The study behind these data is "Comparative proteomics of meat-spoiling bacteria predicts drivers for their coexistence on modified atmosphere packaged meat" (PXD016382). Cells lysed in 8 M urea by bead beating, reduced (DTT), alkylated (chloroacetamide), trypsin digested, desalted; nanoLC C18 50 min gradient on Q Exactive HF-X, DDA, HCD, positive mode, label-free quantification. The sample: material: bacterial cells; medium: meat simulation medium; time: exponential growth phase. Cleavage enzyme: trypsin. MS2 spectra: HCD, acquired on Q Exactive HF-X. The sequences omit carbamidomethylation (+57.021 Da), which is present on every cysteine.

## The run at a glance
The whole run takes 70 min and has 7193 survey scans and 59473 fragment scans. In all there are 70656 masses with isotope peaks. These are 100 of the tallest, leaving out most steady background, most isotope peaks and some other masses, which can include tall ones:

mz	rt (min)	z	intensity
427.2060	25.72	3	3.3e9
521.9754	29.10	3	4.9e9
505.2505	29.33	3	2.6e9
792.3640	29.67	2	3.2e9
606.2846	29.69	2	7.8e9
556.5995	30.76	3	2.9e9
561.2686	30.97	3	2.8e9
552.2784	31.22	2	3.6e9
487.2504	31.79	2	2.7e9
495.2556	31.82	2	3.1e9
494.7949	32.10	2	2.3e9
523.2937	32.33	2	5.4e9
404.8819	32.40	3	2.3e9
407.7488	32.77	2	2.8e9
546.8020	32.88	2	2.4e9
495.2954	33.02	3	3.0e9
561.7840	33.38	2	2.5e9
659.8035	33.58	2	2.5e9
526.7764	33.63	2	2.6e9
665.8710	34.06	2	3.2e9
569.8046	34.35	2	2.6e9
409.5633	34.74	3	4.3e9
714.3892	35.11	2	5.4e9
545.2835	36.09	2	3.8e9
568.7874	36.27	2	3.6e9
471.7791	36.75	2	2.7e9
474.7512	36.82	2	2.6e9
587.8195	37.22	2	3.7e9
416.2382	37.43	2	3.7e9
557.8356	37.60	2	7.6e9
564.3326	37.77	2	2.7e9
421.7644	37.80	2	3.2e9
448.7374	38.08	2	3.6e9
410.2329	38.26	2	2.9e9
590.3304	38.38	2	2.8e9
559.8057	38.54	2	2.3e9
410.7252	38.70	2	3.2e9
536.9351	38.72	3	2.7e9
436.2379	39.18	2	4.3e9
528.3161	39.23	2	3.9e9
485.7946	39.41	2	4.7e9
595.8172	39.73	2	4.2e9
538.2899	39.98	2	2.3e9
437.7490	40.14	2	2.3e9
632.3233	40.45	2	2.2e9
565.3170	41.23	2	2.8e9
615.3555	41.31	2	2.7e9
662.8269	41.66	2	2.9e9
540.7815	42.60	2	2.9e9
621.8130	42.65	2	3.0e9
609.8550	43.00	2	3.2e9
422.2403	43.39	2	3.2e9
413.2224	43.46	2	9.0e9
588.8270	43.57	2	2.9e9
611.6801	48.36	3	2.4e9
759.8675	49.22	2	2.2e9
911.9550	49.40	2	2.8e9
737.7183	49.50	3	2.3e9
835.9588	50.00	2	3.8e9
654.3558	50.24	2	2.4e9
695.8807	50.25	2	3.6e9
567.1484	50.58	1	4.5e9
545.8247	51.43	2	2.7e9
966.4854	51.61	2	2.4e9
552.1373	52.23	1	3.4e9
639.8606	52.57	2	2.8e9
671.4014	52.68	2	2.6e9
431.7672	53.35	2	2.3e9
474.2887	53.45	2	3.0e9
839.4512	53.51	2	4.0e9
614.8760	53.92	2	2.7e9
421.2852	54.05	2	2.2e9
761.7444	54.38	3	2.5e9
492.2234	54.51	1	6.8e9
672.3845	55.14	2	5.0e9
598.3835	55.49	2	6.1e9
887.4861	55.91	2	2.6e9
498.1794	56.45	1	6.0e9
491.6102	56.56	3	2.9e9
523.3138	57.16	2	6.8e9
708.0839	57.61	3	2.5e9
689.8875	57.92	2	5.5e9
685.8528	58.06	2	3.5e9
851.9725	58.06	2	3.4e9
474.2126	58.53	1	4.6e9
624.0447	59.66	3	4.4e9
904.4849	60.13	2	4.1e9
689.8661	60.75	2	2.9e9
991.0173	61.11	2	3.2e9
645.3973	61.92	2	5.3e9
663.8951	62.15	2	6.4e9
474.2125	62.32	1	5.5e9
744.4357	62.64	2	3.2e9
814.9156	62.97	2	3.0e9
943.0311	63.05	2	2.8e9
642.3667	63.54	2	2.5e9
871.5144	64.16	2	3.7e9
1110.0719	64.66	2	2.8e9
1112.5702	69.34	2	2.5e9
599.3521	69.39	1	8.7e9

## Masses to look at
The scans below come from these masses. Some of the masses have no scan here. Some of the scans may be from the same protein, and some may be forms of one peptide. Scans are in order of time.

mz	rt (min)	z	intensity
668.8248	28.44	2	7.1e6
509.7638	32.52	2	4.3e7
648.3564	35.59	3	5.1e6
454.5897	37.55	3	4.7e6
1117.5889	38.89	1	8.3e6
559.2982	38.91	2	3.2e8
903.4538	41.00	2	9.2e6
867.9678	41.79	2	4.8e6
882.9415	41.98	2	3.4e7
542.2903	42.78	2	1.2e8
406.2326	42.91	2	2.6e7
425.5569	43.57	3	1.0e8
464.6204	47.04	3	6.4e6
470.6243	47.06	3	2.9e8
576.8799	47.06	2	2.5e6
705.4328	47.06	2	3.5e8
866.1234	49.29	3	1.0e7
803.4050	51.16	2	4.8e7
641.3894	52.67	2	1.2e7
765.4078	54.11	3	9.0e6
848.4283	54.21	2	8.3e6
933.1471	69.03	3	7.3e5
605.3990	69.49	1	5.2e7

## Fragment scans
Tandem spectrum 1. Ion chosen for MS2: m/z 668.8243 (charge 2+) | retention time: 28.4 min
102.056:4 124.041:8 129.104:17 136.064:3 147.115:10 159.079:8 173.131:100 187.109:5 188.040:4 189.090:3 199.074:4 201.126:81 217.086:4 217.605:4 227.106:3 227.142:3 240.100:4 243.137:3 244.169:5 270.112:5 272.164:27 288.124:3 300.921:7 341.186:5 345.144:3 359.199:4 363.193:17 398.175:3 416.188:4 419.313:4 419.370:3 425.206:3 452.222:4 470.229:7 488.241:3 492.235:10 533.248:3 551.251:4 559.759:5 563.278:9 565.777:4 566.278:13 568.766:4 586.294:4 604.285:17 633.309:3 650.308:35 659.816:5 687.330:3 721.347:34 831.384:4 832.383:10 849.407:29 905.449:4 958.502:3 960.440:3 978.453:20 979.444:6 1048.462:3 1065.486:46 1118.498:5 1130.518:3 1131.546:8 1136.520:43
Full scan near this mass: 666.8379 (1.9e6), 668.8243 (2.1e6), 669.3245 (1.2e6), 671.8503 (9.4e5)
Potential peptides:
- SLASEQASAESEK 99%
Annotation:
- imm(E), 102.056
- y1-H2O, 129.104
- y1, 147.115
- AS internal, 159.079
- a2, 173.131
- SE-CO internal, 189.090
- SE-H2O internal, 199.074
- b2, 201.126
- SE internal, 217.086
- a3, 244.169
- ASE-H2O internal, 270.112
- b3, 272.164
- ASE internal, 288.124
- b4-H2O, 341.186
- SEQ internal, 345.144
- b4, 359.199
- y3, 363.193
- y8^2+, 425.206
- b5-H2O, 470.229
- b5, 488.241
- y4, 492.235
- y10^2+, 533.248
- y11-H2O^2+, 559.759
- y5, 563.278
- y11^2+, 568.766
- y6, 650.308
- precursor-H2O^2+, 659.816
- y7, 721.347
- y8-NH3, 832.383
- y8, 849.407
- y9-H2O, 960.440
- y9, 978.453
- y10-NH3, 1048.462
- y10, 1065.486
- y11, 1136.520

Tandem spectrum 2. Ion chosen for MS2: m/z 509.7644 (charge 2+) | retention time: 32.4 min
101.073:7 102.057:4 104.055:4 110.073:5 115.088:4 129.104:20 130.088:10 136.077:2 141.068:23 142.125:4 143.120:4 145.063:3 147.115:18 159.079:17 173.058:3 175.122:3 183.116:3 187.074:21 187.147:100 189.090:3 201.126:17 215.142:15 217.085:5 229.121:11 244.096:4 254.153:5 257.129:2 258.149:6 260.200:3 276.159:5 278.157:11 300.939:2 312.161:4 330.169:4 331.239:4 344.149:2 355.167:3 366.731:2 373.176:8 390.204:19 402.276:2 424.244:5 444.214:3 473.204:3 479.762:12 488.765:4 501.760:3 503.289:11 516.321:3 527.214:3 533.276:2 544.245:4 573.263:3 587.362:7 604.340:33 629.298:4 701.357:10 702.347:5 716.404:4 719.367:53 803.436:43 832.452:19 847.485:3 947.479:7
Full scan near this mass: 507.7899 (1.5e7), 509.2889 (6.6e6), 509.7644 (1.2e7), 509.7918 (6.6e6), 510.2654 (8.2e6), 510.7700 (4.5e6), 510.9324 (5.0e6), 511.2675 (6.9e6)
Potential peptides:
- ADIDTLNEK 99%
Annotation:
- imm(E), 102.057
- y1-H2O, 129.104
- y1-NH3, 130.088
- y1, 147.115
- a2, 159.079
- b2, 187.074
- y2-H2O, 258.149
- y2, 276.159
- IDT-H2O internal, 312.161
- IDT internal, 330.169
- DID internal, 344.149
- y3-NH3, 373.176
- y3, 390.204
- DTLN internal, 444.214
- y4, 503.289
- y5, 604.340
- y6-H2O, 701.357
- y6-NH3, 702.347
- y6, 719.367
- y7, 832.452
- y8, 947.479
Probably co-isolated: TISEANAALK (2+), giving b2 215.142, y2 260.200, y3 331.239, y4 402.276, y5 516.321, y6 587.362, y7 716.404, y8 803.436

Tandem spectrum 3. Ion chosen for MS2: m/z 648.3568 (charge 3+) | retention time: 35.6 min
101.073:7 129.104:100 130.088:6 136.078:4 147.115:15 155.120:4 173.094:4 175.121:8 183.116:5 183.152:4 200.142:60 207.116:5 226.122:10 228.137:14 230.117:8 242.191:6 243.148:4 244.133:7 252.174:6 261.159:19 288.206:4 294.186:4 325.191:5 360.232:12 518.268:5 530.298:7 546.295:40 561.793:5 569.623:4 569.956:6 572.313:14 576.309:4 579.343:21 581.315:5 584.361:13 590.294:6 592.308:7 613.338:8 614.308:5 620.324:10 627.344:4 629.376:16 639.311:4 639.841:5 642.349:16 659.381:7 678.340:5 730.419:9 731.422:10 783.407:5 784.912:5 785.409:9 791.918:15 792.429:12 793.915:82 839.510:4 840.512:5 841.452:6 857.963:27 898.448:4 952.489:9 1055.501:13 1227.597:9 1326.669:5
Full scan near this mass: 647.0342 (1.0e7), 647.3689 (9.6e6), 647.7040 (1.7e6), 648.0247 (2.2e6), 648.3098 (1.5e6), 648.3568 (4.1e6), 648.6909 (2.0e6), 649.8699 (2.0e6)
Potential peptides:
- NIKPSERGELEITDVNK with an M+1 precursor 90%
Annotation:
- y1-H2O, 129.104
- y1-NH3, 130.088
- y1, 147.115
- a2, 200.142
- b2, 228.137
- y2-H2O, 243.148
- y2-NH3, 244.133
- y2, 261.159
- y3, 360.232
- y15^3+, 572.313
- y5, 576.309
- precursor-NH3^3+, 642.349
- b14-NH3^2+, 783.407
- y14-H2O^2+, 784.912
- y14-NH3^2+, 785.409
- b14^2+, 791.918
- y14^2+, 793.915
- b15^2+, 841.452
- y15^2+, 857.963

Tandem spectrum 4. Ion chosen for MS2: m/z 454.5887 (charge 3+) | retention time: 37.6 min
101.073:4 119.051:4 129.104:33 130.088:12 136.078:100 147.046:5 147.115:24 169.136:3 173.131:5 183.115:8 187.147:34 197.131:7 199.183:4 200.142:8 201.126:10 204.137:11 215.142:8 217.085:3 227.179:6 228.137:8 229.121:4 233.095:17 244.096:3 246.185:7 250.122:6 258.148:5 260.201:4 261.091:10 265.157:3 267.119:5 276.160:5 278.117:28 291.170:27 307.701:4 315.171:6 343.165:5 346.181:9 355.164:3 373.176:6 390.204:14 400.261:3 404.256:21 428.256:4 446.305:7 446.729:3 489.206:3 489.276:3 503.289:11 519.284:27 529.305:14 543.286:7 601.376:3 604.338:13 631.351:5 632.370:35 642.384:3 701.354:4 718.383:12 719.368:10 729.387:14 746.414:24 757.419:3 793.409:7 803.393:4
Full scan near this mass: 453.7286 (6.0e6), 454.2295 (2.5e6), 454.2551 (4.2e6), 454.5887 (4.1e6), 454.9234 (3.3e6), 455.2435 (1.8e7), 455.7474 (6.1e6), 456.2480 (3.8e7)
Potential peptides:
- TLKADIDTLNEK with an M+1 precursor 99%
Annotation:
- y1-H2O, 129.104
- y1-NH3, 130.088
- y1, 147.115
- a2, 187.147
- b2-H2O, 197.131
- b2, 215.142
- y2-H2O, 258.148
- b5^2+, 265.157
- y2, 276.160
- KAD internal, 315.171
- y3-NH3, 373.176
- y3, 390.204
- LKAD internal, 428.256
- y4, 503.289
- b5, 529.305
- y5, 604.338
- b6, 642.384
- y6-H2O, 701.354
- y6, 719.368
- b7, 757.419

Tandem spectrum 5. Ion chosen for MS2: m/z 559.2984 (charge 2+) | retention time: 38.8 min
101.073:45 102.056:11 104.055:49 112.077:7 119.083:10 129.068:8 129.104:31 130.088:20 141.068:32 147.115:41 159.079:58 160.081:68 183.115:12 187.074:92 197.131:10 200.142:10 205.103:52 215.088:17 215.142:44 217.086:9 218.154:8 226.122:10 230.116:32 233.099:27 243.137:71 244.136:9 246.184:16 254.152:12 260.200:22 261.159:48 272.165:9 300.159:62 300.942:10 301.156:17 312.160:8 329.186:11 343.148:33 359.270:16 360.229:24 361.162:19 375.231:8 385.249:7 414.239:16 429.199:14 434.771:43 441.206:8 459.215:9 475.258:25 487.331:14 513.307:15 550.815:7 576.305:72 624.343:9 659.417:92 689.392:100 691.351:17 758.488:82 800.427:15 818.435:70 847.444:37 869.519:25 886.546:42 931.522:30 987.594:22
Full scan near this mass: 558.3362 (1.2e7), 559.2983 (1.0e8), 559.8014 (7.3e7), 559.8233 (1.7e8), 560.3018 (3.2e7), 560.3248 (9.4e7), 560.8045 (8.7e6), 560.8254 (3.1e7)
Potential peptides:
- GELEITDVNK 99%
Annotation:
- imm(E), 102.056
- y1-H2O, 129.104
- y1-NH3, 130.088
- y1, 147.115
- a2, 159.079
- b2, 187.074
- y2, 261.159
- a3, 272.165
- b3, 300.159
- y3, 360.229
- b4, 429.199
- EITD internal, 459.215
- y4, 475.258
- y5, 576.305
- y6, 689.392
- y7-H2O, 800.427
- y7, 818.435
- y8, 931.522
Probably co-isolated: MTQVTAQLVK (2+), giving b2 233.099, y2 246.184, y3 359.270, b3 361.162, y4 487.331, y6 659.417, y7 758.488, y8 886.546, y9 987.594

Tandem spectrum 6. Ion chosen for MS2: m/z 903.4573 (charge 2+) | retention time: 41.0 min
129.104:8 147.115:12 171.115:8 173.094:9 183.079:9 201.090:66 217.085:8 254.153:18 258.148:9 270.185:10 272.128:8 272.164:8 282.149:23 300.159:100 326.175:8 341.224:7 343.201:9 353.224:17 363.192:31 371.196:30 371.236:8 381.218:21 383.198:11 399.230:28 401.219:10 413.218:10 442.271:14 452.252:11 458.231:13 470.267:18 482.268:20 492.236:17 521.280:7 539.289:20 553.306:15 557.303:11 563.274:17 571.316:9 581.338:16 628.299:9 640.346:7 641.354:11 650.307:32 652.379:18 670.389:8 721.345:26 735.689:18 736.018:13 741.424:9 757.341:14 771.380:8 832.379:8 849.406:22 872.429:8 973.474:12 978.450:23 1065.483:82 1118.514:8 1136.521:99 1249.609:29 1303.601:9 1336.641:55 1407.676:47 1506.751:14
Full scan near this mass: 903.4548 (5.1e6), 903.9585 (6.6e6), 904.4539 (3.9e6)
Compared with scan 1, this peptide measures about 469.27 Da heavier. Shared peaks include that scan's y4, y5, y6, y7, y8, y9, y10 and y11. Moved by the same mass: that scan's b2 to 670.389 (b7 here), b3 to 741.424 (b8 here).
Potential peptides:
- EAVVASLASEQASAESEK 99%
Annotation:
- y1-H2O, 129.104
- y1, 147.115
- AV internal, 171.115
- a2, 173.094
- b2-H2O, 183.079
- b2, 201.090
- SE internal, 217.085
- y2-H2O, 258.148
- AVV internal, 270.185
- a3, 272.164
- b3-H2O, 282.149
- b3, 300.159
- AVVA internal, 341.224
- ASLA internal, 343.201
- y3, 363.192
- a4, 371.236
- b4-H2O, 381.218
- b4, 399.230
- a5, 442.271
- b5-H2O, 452.252
- b5, 470.267
- y4, 492.236
- b6-H2O, 539.289
- b6, 557.303
- y5, 563.274
- y6, 650.307
- b7-H2O, 652.379
- b7, 670.389
- y7, 721.345
- b8, 741.424
- y8-NH3, 832.379
- y8, 849.406
- y9, 978.450
- y10, 1065.483
- y11-H2O, 1118.514
- y11, 1136.521
- y12, 1249.609
- y13, 1336.641
- y14, 1407.676
- y15, 1506.751

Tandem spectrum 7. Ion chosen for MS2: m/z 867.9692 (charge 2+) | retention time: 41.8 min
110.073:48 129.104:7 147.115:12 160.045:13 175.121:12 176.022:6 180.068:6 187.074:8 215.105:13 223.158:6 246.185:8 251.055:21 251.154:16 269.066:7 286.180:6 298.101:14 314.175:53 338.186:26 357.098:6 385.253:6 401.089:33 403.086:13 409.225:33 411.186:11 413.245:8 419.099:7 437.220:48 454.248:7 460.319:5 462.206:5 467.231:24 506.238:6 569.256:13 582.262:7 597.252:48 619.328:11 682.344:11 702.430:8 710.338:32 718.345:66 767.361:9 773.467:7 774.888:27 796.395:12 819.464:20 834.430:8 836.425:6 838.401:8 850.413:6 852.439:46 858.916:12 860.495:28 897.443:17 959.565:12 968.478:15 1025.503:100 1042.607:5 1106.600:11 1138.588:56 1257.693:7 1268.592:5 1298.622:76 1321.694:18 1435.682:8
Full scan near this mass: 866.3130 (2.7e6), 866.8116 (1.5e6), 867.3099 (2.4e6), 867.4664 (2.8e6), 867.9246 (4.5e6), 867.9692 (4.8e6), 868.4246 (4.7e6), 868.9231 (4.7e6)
Potential peptides:
- VDVVSQM[Oxidation]VSANQTLVK with an M+1 precursor 90%
Annotation:
- y1-H2O, 129.104
- y1, 147.115
- b2, 215.105
- y2, 246.185
- a3, 286.180
- b3, 314.175
- b4, 413.245
- y4, 460.319
- y6, 702.430
- y7, 773.467
- y8, 860.495
- y9, 959.565
- y10-CH4SO, 1042.607
- y10, 1106.600
- y12-CH4SO, 1257.693
- y12, 1321.694

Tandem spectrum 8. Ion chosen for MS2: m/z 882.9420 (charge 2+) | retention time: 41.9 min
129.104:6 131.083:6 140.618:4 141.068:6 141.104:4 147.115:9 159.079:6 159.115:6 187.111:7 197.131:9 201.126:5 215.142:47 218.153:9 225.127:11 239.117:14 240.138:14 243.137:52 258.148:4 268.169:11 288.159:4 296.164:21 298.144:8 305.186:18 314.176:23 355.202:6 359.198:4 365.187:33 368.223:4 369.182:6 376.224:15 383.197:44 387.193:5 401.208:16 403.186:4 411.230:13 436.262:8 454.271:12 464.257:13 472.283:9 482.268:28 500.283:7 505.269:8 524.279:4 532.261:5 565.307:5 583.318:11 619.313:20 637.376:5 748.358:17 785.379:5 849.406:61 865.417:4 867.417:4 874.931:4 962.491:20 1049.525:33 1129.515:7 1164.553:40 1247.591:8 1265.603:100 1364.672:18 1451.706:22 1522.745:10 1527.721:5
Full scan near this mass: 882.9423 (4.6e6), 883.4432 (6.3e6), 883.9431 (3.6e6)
Potential peptides:
- ELASVTDSITENEASAK 99%
Annotation:
- y1-H2O, 129.104
- AS-CO internal, 131.083
- AS-H2O internal, 141.068
- y1, 147.115
- AS internal, 159.079
- SV-CO internal, 159.115
- SV internal, 187.111
- y2-NH3, 201.126
- a2, 215.142
- y2, 218.153
- b2-H2O, 225.127
- ASV-H2O internal, 240.138
- b2, 243.137
- ASV internal, 258.148
- y3-NH3, 288.159
- b3-H2O, 296.164
- y3, 305.186
- b3, 314.176
- y4-NH3, 359.198
- y4, 376.224
- b4-H2O, 383.197
- b4, 401.208
- SVTD internal, 403.186
- a5, 472.283
- b5-H2O, 482.268
- b5, 500.283
- y5, 505.269
- b6-H2O, 583.318
- y6, 619.313
- y7, 748.358
- b8-H2O, 785.379
- y8, 849.406
- y9, 962.491
- y10, 1049.525
- y11, 1164.553
- y12-H2O, 1247.591
- y12, 1265.603
- y13, 1364.672
- y14, 1451.706
- y15, 1522.745

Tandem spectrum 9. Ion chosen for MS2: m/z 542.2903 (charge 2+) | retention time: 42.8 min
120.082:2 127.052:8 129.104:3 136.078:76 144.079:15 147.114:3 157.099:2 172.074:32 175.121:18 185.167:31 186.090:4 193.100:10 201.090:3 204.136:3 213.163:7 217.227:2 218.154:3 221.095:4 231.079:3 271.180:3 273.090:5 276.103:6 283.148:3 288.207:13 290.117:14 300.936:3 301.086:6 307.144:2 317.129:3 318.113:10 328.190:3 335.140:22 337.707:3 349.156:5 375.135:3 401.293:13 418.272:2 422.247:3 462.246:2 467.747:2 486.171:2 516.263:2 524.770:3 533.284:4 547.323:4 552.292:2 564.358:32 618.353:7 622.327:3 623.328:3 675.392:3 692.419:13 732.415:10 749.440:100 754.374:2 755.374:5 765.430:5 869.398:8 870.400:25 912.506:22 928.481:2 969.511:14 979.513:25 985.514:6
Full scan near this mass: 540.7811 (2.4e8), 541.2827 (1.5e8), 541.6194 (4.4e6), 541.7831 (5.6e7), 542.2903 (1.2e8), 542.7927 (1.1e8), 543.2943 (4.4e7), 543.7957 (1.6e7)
Potential peptides:
- NGYGQYLLR 99%
Annotation:
- imm(Y), 136.078
- a2, 144.079
- b2, 172.074
- y1, 175.121
- GQ internal, 186.090
- GY-CO internal, 193.100
- GY internal, 221.095
- y2-NH3, 271.180
- y2, 288.207
- a3, 307.144
- b3-H2O, 317.129
- b3-NH3, 318.113
- b3, 335.140
- YGQ internal, 349.156
- b4-NH3, 375.135
- y3, 401.293
- precursor-H2O^2+, 533.284
- y4, 564.358
- y5-NH3, 675.392
- y5, 692.419
- y6-NH3, 732.415
- y6, 749.440
- y7, 912.506

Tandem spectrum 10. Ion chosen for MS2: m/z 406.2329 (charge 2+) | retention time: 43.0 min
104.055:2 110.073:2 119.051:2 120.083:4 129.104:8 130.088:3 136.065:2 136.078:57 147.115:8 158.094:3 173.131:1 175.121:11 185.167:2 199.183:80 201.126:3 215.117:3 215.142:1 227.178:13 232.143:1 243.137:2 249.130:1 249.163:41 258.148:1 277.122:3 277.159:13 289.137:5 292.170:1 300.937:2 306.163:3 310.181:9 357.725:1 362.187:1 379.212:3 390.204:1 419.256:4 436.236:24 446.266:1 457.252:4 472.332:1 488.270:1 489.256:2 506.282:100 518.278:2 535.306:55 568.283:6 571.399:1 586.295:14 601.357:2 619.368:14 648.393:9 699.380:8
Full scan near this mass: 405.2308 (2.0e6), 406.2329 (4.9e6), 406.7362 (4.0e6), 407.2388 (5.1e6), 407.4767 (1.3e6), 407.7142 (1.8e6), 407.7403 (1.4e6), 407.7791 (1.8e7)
Potential peptides:
- YLVGFGR 99%
Annotation:
- imm(F), 120.083
- imm(Y), 136.078
- y1-NH3, 158.094
- y1, 175.121
- y2-NH3, 215.117
- y2, 232.143
- a2, 249.163
- b2, 277.159
- y3-NH3, 362.187
- y3, 379.212
- y4, 436.236
- y5-NH3, 518.278
- y5, 535.306
- y6, 648.393

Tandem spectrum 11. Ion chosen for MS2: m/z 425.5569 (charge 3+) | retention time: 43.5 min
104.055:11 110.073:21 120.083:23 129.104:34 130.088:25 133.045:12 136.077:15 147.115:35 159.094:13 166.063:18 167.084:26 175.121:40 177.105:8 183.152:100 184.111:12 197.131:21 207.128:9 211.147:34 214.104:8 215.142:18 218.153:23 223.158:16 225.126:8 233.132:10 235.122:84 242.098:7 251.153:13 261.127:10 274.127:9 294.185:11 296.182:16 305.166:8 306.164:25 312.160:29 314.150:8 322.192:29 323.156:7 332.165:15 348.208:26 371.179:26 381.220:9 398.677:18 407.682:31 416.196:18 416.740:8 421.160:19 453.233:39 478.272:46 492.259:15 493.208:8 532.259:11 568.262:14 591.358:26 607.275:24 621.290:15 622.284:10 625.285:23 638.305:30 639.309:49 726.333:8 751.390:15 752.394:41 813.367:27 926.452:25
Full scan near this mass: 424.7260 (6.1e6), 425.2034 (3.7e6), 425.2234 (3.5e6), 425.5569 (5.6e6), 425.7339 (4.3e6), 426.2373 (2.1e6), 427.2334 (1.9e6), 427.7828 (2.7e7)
Potential peptides: no reliable match

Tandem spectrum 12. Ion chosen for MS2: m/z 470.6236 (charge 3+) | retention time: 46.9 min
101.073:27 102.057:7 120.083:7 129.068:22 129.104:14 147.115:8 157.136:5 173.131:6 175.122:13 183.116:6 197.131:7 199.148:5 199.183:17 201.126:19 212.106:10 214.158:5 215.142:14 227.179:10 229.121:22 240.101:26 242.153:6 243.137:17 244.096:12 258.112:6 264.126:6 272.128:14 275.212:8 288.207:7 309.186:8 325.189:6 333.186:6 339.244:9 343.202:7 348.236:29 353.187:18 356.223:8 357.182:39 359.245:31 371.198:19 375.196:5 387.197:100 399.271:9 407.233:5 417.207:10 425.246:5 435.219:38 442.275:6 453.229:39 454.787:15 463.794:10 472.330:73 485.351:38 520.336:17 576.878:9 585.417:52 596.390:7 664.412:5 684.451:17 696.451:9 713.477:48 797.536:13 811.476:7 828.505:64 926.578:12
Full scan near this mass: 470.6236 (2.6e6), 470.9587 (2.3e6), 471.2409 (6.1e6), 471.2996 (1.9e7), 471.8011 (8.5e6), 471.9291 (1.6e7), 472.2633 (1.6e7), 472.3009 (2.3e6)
Potential peptides:
- EQLLELAQPLKK 99%
Annotation:
- imm(Q), 101.073
- a1, 102.057
- y1-H2O, 129.104
- y1, 147.115
- b2-H2O, 240.101
- b2, 258.112
- y2, 275.212
- PLK internal, 339.244
- a3, 343.202
- b3-H2O, 353.187
- LLE internal, 356.223
- b3, 371.198
- y7^2+, 399.271
- y8-H2O^2+, 454.787
- y8^2+, 463.794
- y4, 485.351
- y9^2+, 520.336
- y10^2+, 576.878
- y5-NH3, 596.390
- y6, 684.451
- y7, 797.536
- y8, 926.578
Probably co-isolated: IDQIIALR (2+), giving y1 175.122, b2 229.121, y2 288.207, b3 357.182, y3 359.245, y4 472.330, y5 585.417, y6 713.477, y7 828.505

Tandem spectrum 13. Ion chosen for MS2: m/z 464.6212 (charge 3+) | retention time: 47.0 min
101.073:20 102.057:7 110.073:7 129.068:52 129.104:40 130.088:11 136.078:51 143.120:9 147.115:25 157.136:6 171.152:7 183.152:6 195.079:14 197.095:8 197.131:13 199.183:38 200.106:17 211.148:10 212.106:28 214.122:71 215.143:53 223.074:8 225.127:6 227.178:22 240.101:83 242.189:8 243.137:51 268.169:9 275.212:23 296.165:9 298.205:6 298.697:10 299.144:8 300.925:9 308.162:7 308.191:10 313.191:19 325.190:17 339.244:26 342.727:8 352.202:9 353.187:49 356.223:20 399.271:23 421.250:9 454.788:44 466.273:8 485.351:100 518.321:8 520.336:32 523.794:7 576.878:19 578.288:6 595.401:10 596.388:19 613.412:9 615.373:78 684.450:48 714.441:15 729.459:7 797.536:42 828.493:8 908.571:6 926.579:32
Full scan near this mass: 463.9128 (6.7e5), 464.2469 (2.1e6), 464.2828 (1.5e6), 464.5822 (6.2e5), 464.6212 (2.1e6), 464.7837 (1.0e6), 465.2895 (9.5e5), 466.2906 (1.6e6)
Relative to scan 12, the neutral mass is about 18.01 Da lighter. Recurring here: scan 12's y2, y4, y6, y7, y7^2+, y8, y9^2+ and y10^2+. Moved by the same mass: that scan's b2 to 240.101, b3 to 353.187.
Potential peptides:
- [Glu->pyro-Glu]-EQLLELAQPLKK 75%
- none of these 25%
Annotation:
- imm(Q), 101.073
- imm(E), 102.057
- y1-H2O, 129.104
- y1-NH3, 130.088
- y1, 147.115
- PL-CO internal, 183.152
- LL-CO internal, 199.183
- AQ internal, 200.106
- PL internal, 211.148
- a2, 212.106
- LE-CO internal, 215.143
- b2-NH3, 223.074
- LE-H2O internal, 225.127
- LL internal, 227.178
- b2, 240.101
- LK internal, 242.189
- LE internal, 243.137
- y2, 275.212
- y5-NH3^2+, 298.697
- LAQ internal, 313.191
- a3, 325.190
- PLK internal, 339.244
- y6^2+, 342.727
- b3, 353.187
- LLE internal, 356.223
- y7^2+, 399.271
- y8-H2O^2+, 454.788
- b4, 466.273
- y4, 485.351
- y9^2+, 520.336
- y10^2+, 576.878
- b5-NH3, 578.288
- y5-NH3, 596.388
- y5, 613.412
- y6, 684.450
- y7, 797.536
- y8-H2O, 908.571
- y8, 926.579

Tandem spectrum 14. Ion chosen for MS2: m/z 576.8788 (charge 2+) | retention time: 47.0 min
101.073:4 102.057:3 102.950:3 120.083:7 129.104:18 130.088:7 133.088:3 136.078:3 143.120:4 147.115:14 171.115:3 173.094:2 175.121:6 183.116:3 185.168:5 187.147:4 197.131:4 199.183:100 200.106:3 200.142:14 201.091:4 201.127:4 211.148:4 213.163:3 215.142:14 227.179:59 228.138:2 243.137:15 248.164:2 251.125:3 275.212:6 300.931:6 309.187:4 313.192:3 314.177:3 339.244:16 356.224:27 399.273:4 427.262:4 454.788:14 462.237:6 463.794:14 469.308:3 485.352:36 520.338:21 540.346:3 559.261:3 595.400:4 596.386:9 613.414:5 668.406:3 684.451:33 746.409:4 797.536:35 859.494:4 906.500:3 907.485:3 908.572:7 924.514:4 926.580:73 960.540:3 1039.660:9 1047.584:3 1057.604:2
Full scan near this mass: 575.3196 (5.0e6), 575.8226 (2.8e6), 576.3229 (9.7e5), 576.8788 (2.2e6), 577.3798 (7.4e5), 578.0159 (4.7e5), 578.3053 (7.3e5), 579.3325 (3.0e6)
Against scan 12, the neutral mass is about 257.11 Da lighter. The two peak together, so the shorter may have broken off the longer in the ion source. Recurring here: scan 12's y2, y4, y6, y7, y7^2+, y8, y8^2+ and y9^2+.
Potential peptides:
- LLELAQPLKK 99%
Annotation:
- imm(Q), 101.073
- imm(E), 102.057
- y1-H2O, 129.104
- y1-NH3, 130.088
- y1, 147.115
- a2, 199.183
- AQ internal, 200.106
- PL internal, 211.148
- LE-CO internal, 215.142
- b2, 227.179
- LE internal, 243.137
- y2, 275.212
- LAQ internal, 313.192
- ELA internal, 314.177
- PLK internal, 339.244
- b3, 356.224
- y7^2+, 399.273
- LELA internal, 427.262
- y8-H2O^2+, 454.788
- y8^2+, 463.794
- b4, 469.308
- y4, 485.352
- y9^2+, 520.338
- b5, 540.346
- y5-NH3, 596.386
- y5, 613.414
- b6, 668.406
- y6, 684.451
- y7, 797.536
- y8-H2O, 908.572
- y8, 926.580
- y9, 1039.660

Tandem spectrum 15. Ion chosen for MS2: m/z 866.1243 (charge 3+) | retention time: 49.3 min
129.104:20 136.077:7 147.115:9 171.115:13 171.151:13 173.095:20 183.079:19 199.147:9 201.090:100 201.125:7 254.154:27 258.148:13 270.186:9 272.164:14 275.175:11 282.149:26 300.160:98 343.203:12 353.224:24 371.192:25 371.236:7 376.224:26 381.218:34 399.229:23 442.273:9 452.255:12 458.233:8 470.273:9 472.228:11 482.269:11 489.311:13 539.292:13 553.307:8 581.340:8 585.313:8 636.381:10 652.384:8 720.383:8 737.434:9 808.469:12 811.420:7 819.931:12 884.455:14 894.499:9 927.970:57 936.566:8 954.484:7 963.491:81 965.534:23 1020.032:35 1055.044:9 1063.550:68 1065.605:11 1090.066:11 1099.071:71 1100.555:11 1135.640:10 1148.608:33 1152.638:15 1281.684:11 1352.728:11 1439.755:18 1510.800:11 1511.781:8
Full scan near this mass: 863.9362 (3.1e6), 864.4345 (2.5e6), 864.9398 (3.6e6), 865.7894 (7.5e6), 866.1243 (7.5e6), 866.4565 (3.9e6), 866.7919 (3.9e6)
Potential peptides:
- EAVVASLASEQASAESEKATFLTQK with an M+1 precursor 99%
Annotation:
- y1-H2O, 129.104
- y1, 147.115
- AV internal, 171.115
- VV-CO internal, 171.151
- a2, 173.095
- b2-H2O, 183.079
- VV internal, 199.147
- b2, 201.090
- SL internal, 201.125
- y2-NH3, 258.148
- AVV internal, 270.186
- a3, 272.164
- y2, 275.175
- b3-H2O, 282.149
- b3, 300.160
- LTQ internal, 343.203
- a4, 371.236
- y3, 376.224
- b4-H2O, 381.218
- b4, 399.229
- b5-H2O, 452.255
- y4, 489.311
- b6-H2O, 539.292
- y5, 636.381
- y13^2+, 720.383
- y6, 737.434
- y7, 808.469
- y15-NH3^2+, 811.420
- y15^2+, 819.931
- y16^2+, 884.455
- y17^2+, 927.970
- y8, 936.566
- y18-H2O^2+, 954.484
- y18^2+, 963.491
- y19^2+, 1020.032
- y20-NH3^2+, 1055.044
- y20^2+, 1063.550
- y9, 1065.605
- y21-H2O^2+, 1090.066
- y21^2+, 1099.071
- y22^2+, 1148.608
- y10, 1152.638
- y11, 1281.684
- y12, 1352.728
- y13, 1439.755
- y14, 1510.800

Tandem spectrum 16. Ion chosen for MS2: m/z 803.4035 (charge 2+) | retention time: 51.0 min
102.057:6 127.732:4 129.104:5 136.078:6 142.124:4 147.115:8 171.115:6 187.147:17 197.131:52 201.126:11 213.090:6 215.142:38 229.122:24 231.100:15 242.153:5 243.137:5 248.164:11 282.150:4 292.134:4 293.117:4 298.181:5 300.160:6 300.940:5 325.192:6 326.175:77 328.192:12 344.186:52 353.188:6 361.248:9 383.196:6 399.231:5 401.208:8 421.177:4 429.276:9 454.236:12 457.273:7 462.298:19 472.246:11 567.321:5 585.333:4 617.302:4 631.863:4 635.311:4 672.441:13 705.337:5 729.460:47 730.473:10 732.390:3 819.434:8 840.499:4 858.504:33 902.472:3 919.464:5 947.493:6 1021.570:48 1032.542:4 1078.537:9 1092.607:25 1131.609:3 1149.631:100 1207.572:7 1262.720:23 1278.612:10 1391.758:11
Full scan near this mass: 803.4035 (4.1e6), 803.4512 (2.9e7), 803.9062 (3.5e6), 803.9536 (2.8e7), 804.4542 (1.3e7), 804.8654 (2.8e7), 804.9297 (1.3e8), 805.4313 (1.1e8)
Potential peptides:
- DLVAEMQSTQNELK 90%
Annotation:
- imm(E), 102.057
- y1-H2O, 129.104
- y1, 147.115
- a2, 201.126
- b2, 229.122
- b3, 328.192
- b4, 399.231
- y6, 732.390
- y7, 819.434
- y8, 947.493
- y9, 1078.537
- y10, 1207.572
- y11, 1278.612

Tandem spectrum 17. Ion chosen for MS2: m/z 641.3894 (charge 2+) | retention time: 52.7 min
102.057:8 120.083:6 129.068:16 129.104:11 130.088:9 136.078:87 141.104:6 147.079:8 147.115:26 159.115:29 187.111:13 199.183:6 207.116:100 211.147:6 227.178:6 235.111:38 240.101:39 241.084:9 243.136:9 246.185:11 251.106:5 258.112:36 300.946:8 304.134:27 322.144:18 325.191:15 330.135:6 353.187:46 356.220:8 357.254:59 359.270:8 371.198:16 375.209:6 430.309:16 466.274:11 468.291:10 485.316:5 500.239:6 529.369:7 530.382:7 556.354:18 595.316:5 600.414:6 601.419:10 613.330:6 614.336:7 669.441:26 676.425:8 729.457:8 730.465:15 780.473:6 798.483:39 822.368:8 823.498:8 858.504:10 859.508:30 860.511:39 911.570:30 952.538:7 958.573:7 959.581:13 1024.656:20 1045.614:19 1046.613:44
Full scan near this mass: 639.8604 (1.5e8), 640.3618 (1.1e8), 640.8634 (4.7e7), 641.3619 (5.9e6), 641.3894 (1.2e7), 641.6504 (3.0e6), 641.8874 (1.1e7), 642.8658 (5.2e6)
Relative to scan 12, the neutral mass is about 128.08 Da lighter. The peaks in common include scan 12's b2, b3 and y1. Shifted by that mass: scan 12's y6 to 556.354 (y5 here), y7 to 669.441 (y6 here), y8 to 798.483 (y7 here).
Potential peptides:
- EQLLELAQPLK 90%
Annotation:
- a1, 102.057
- y1-H2O, 129.104
- y1-NH3, 130.088
- y1, 147.115
- b2-H2O, 240.101
- b2-NH3, 241.084
- b2, 258.112
- b3-H2O, 353.187
- LLE internal, 356.220
- y3, 357.254
- b3, 371.198
- b4-H2O, 466.274
- y4-NH3, 468.291
- y4, 485.316
- y5, 556.354
- b5-H2O, 595.316
- b5, 613.330
- y6, 669.441
- y7-H2O, 780.473
- y7, 798.483
- y8, 911.570
- y9, 1024.656
Probably co-isolated: AYSVEEAVALVK (2+), giving b2 235.111, y2 246.185, b3 322.144, y3 359.270, y4 430.309, y6 600.414, y7 729.457, y8 858.504

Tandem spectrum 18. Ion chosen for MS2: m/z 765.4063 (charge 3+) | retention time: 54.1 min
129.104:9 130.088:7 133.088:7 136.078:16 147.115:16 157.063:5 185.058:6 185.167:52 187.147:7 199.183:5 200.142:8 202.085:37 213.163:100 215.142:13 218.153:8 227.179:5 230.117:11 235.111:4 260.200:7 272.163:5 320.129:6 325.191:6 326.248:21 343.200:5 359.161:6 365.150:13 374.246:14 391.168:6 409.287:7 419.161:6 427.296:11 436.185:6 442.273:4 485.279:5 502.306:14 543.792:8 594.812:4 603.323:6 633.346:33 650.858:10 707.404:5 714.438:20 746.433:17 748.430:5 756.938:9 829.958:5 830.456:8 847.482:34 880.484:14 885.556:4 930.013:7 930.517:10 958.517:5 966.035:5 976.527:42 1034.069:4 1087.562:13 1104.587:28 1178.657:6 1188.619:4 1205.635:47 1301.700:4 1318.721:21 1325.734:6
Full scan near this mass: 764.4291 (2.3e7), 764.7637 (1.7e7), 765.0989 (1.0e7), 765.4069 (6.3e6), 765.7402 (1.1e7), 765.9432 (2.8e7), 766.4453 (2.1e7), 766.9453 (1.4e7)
Potential peptides:
- SNYAVTGLYFYDNKVVEIAK 90%
Annotation:
- y1-H2O, 129.104
- y1-NH3, 130.088
- imm(Y), 136.078
- y1, 147.115
- b2-NH3, 185.058
- y2-H2O, 200.142
- b2, 202.085
- y2, 218.153
- b3, 365.150
- b4-NH3, 419.161
- b4, 436.185
- y4-H2O, 442.273
- y14^2+, 829.958
- y14^2+ 13C, 830.456
- y15^2+, 880.484
- y16^2+, 930.013
- y16^2+ 13C, 930.517
- y10, 1178.657
- y11, 1325.734
Probably co-isolated: VLLTQETIMQNLK (2+), giving b2 213.163, y2 260.200, b3 326.248, y3 374.246, b4 427.296, y4 502.306, y5 633.346, y6 746.433, y7 847.482, y8 976.527, y9 1104.587, y10 1205.635, y11 1318.721

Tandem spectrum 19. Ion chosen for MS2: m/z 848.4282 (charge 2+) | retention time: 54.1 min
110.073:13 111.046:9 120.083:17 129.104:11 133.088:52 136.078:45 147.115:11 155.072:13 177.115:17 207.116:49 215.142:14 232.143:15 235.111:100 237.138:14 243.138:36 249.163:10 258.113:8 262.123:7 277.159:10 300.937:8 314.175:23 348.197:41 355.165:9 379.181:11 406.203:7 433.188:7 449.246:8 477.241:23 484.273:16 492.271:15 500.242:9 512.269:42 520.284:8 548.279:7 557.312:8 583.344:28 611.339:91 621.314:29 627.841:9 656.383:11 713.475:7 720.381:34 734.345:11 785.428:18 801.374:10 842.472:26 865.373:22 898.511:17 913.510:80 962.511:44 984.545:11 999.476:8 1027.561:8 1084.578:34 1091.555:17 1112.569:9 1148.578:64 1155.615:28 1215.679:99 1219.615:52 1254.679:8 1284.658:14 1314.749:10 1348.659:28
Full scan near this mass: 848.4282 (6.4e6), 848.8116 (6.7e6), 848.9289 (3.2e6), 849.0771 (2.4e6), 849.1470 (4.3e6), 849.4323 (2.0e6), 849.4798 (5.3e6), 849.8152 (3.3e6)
Potential peptides:
- AYLEAGELEVELM[Oxidation]GR 99%
Annotation:
- imm(Y), 136.078
- a2, 207.116
- y2, 232.143
- b2, 235.111
- EAG internal, 258.113
- LEA internal, 314.175
- b3, 348.197
- y3, 379.181
- YLE internal, 406.203
- a4, 449.246
- b4, 477.241
- y4, 492.271
- a5, 520.284
- b5, 548.279
- y5-CH4SO, 557.312
- y5, 621.314
- y6-CH4SO, 656.383
- y6, 720.381
- b7, 734.345
- y7-CH4SO, 785.428
- y8-CH4SO, 898.511
- y8, 962.511
- y9-CH4SO, 1027.561
- y10-CH4SO, 1084.578
- y9, 1091.555
- y10, 1148.578
- y11-CH4SO, 1155.615
- y11, 1219.615
- y12-CH4SO, 1284.658
- y12, 1348.659

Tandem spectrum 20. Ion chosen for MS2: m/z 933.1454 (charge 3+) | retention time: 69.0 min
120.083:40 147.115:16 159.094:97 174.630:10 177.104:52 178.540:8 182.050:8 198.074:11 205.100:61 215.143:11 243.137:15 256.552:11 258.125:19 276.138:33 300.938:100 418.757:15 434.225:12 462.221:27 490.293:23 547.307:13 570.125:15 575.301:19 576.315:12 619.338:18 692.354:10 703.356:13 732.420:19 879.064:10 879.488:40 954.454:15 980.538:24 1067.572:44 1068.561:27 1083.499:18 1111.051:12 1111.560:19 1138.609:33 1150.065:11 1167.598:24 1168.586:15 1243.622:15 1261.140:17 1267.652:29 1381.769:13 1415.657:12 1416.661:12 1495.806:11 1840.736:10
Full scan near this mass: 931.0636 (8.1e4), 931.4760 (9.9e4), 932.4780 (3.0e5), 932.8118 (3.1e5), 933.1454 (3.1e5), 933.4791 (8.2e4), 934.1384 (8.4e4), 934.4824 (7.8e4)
Potential peptides:
- GFAWLDTGTHESLLEASTFIETIEK with an M+2 precursor 99%
Annotation:
- imm(F), 120.083
- y1, 147.115
- imm(W), 159.094
- a2, 177.104
- b2, 205.100
- LE internal, 243.137
- b3-H2O, 258.125
- b3, 276.138
- a4, 434.225
- b4, 462.221
- y4, 490.293
- a5, 547.307
- b5, 575.301
- y5, 619.338
- y6, 732.420
- y7, 879.488
- y8, 980.538
- y9, 1067.572
- y20^2+, 1111.051
- y20^2+ 13C, 1111.560
- y10, 1138.609
- y21^2+, 1167.598
- y11, 1267.652
- b13, 1415.657
- b13 13C, 1416.661

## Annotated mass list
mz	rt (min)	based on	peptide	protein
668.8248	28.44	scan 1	SLASEQASAESEK	Endopeptidase (A0A7Z8G5E3)
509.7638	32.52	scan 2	ADIDTLNEK	Endopeptidase (A0A7Z8G5E3)
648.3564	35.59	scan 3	NIKPSERGELEITDVNK with an M+1 precursor	rfbA
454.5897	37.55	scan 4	TLKADIDTLNEK with an M+1 precursor	Endopeptidase (A0A7Z8G5E3)
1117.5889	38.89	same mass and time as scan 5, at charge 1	GELEITDVNK	rfbA
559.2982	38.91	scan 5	GELEITDVNK	rfbA
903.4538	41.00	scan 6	EAVVASLASEQASAESEK	Endopeptidase (A0A7Z8G5E3)
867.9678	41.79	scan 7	VDVVSQM[Oxidation]VSANQTLVK with an M+1 precursor	Endopeptidase (A0A7Z8G5E3)
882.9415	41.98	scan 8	ELASVTDSITENEASAK	Endopeptidase (A0A7Z8G5E3)
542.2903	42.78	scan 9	NGYGQYLLR	rfbA
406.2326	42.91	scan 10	YLVGFGR	Endopeptidase (A0A7Z8G5E3)
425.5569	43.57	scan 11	unlabelled	-
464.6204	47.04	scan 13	[Glu->pyro-Glu]-EQLLELAQPLKK (uncertain)	rfbA, if the peptide is right
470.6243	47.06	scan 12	EQLLELAQPLKK	rfbA
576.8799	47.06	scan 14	LLELAQPLKK	rfbA
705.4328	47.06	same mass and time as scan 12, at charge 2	EQLLELAQPLKK	rfbA
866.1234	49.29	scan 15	EAVVASLASEQASAESEKATFLTQK with an M+1 precursor	Endopeptidase (A0A7Z8G5E3)
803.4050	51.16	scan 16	DLVAEMQSTQNELK	Endopeptidase (A0A7Z8G5E3)
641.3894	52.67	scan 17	EQLLELAQPLK	rfbA
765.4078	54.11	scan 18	SNYAVTGLYFYDNKVVEIAK	rfbA
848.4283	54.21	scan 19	AYLEAGELEVELM[Oxidation]GR	rfbA
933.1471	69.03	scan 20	GFAWLDTGTHESLLEASTFIETIEK with an M+2 precursor	rfbA
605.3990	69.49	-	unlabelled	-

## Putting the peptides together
- Scans 1, 2, 4, 6, 7, 8, 10, 15 and 16: 9 peptides of Endopeptidase (CKN69_00350, A0A7Z8G5E3). These scans cover residues 53-95, 136-151, 196-220 and 382-388 of its 390 residues.
- Scans 3, 5, 9, 12, 14, 17, 18, 19 and 20: 9 peptides of Glucose-1-phosphate thymidylyltransferase (rfbA, A0A2R7ZXY9). These scans cover residues 166-242 and 264-284 of its 290 residues. Scan 13 may belong here too.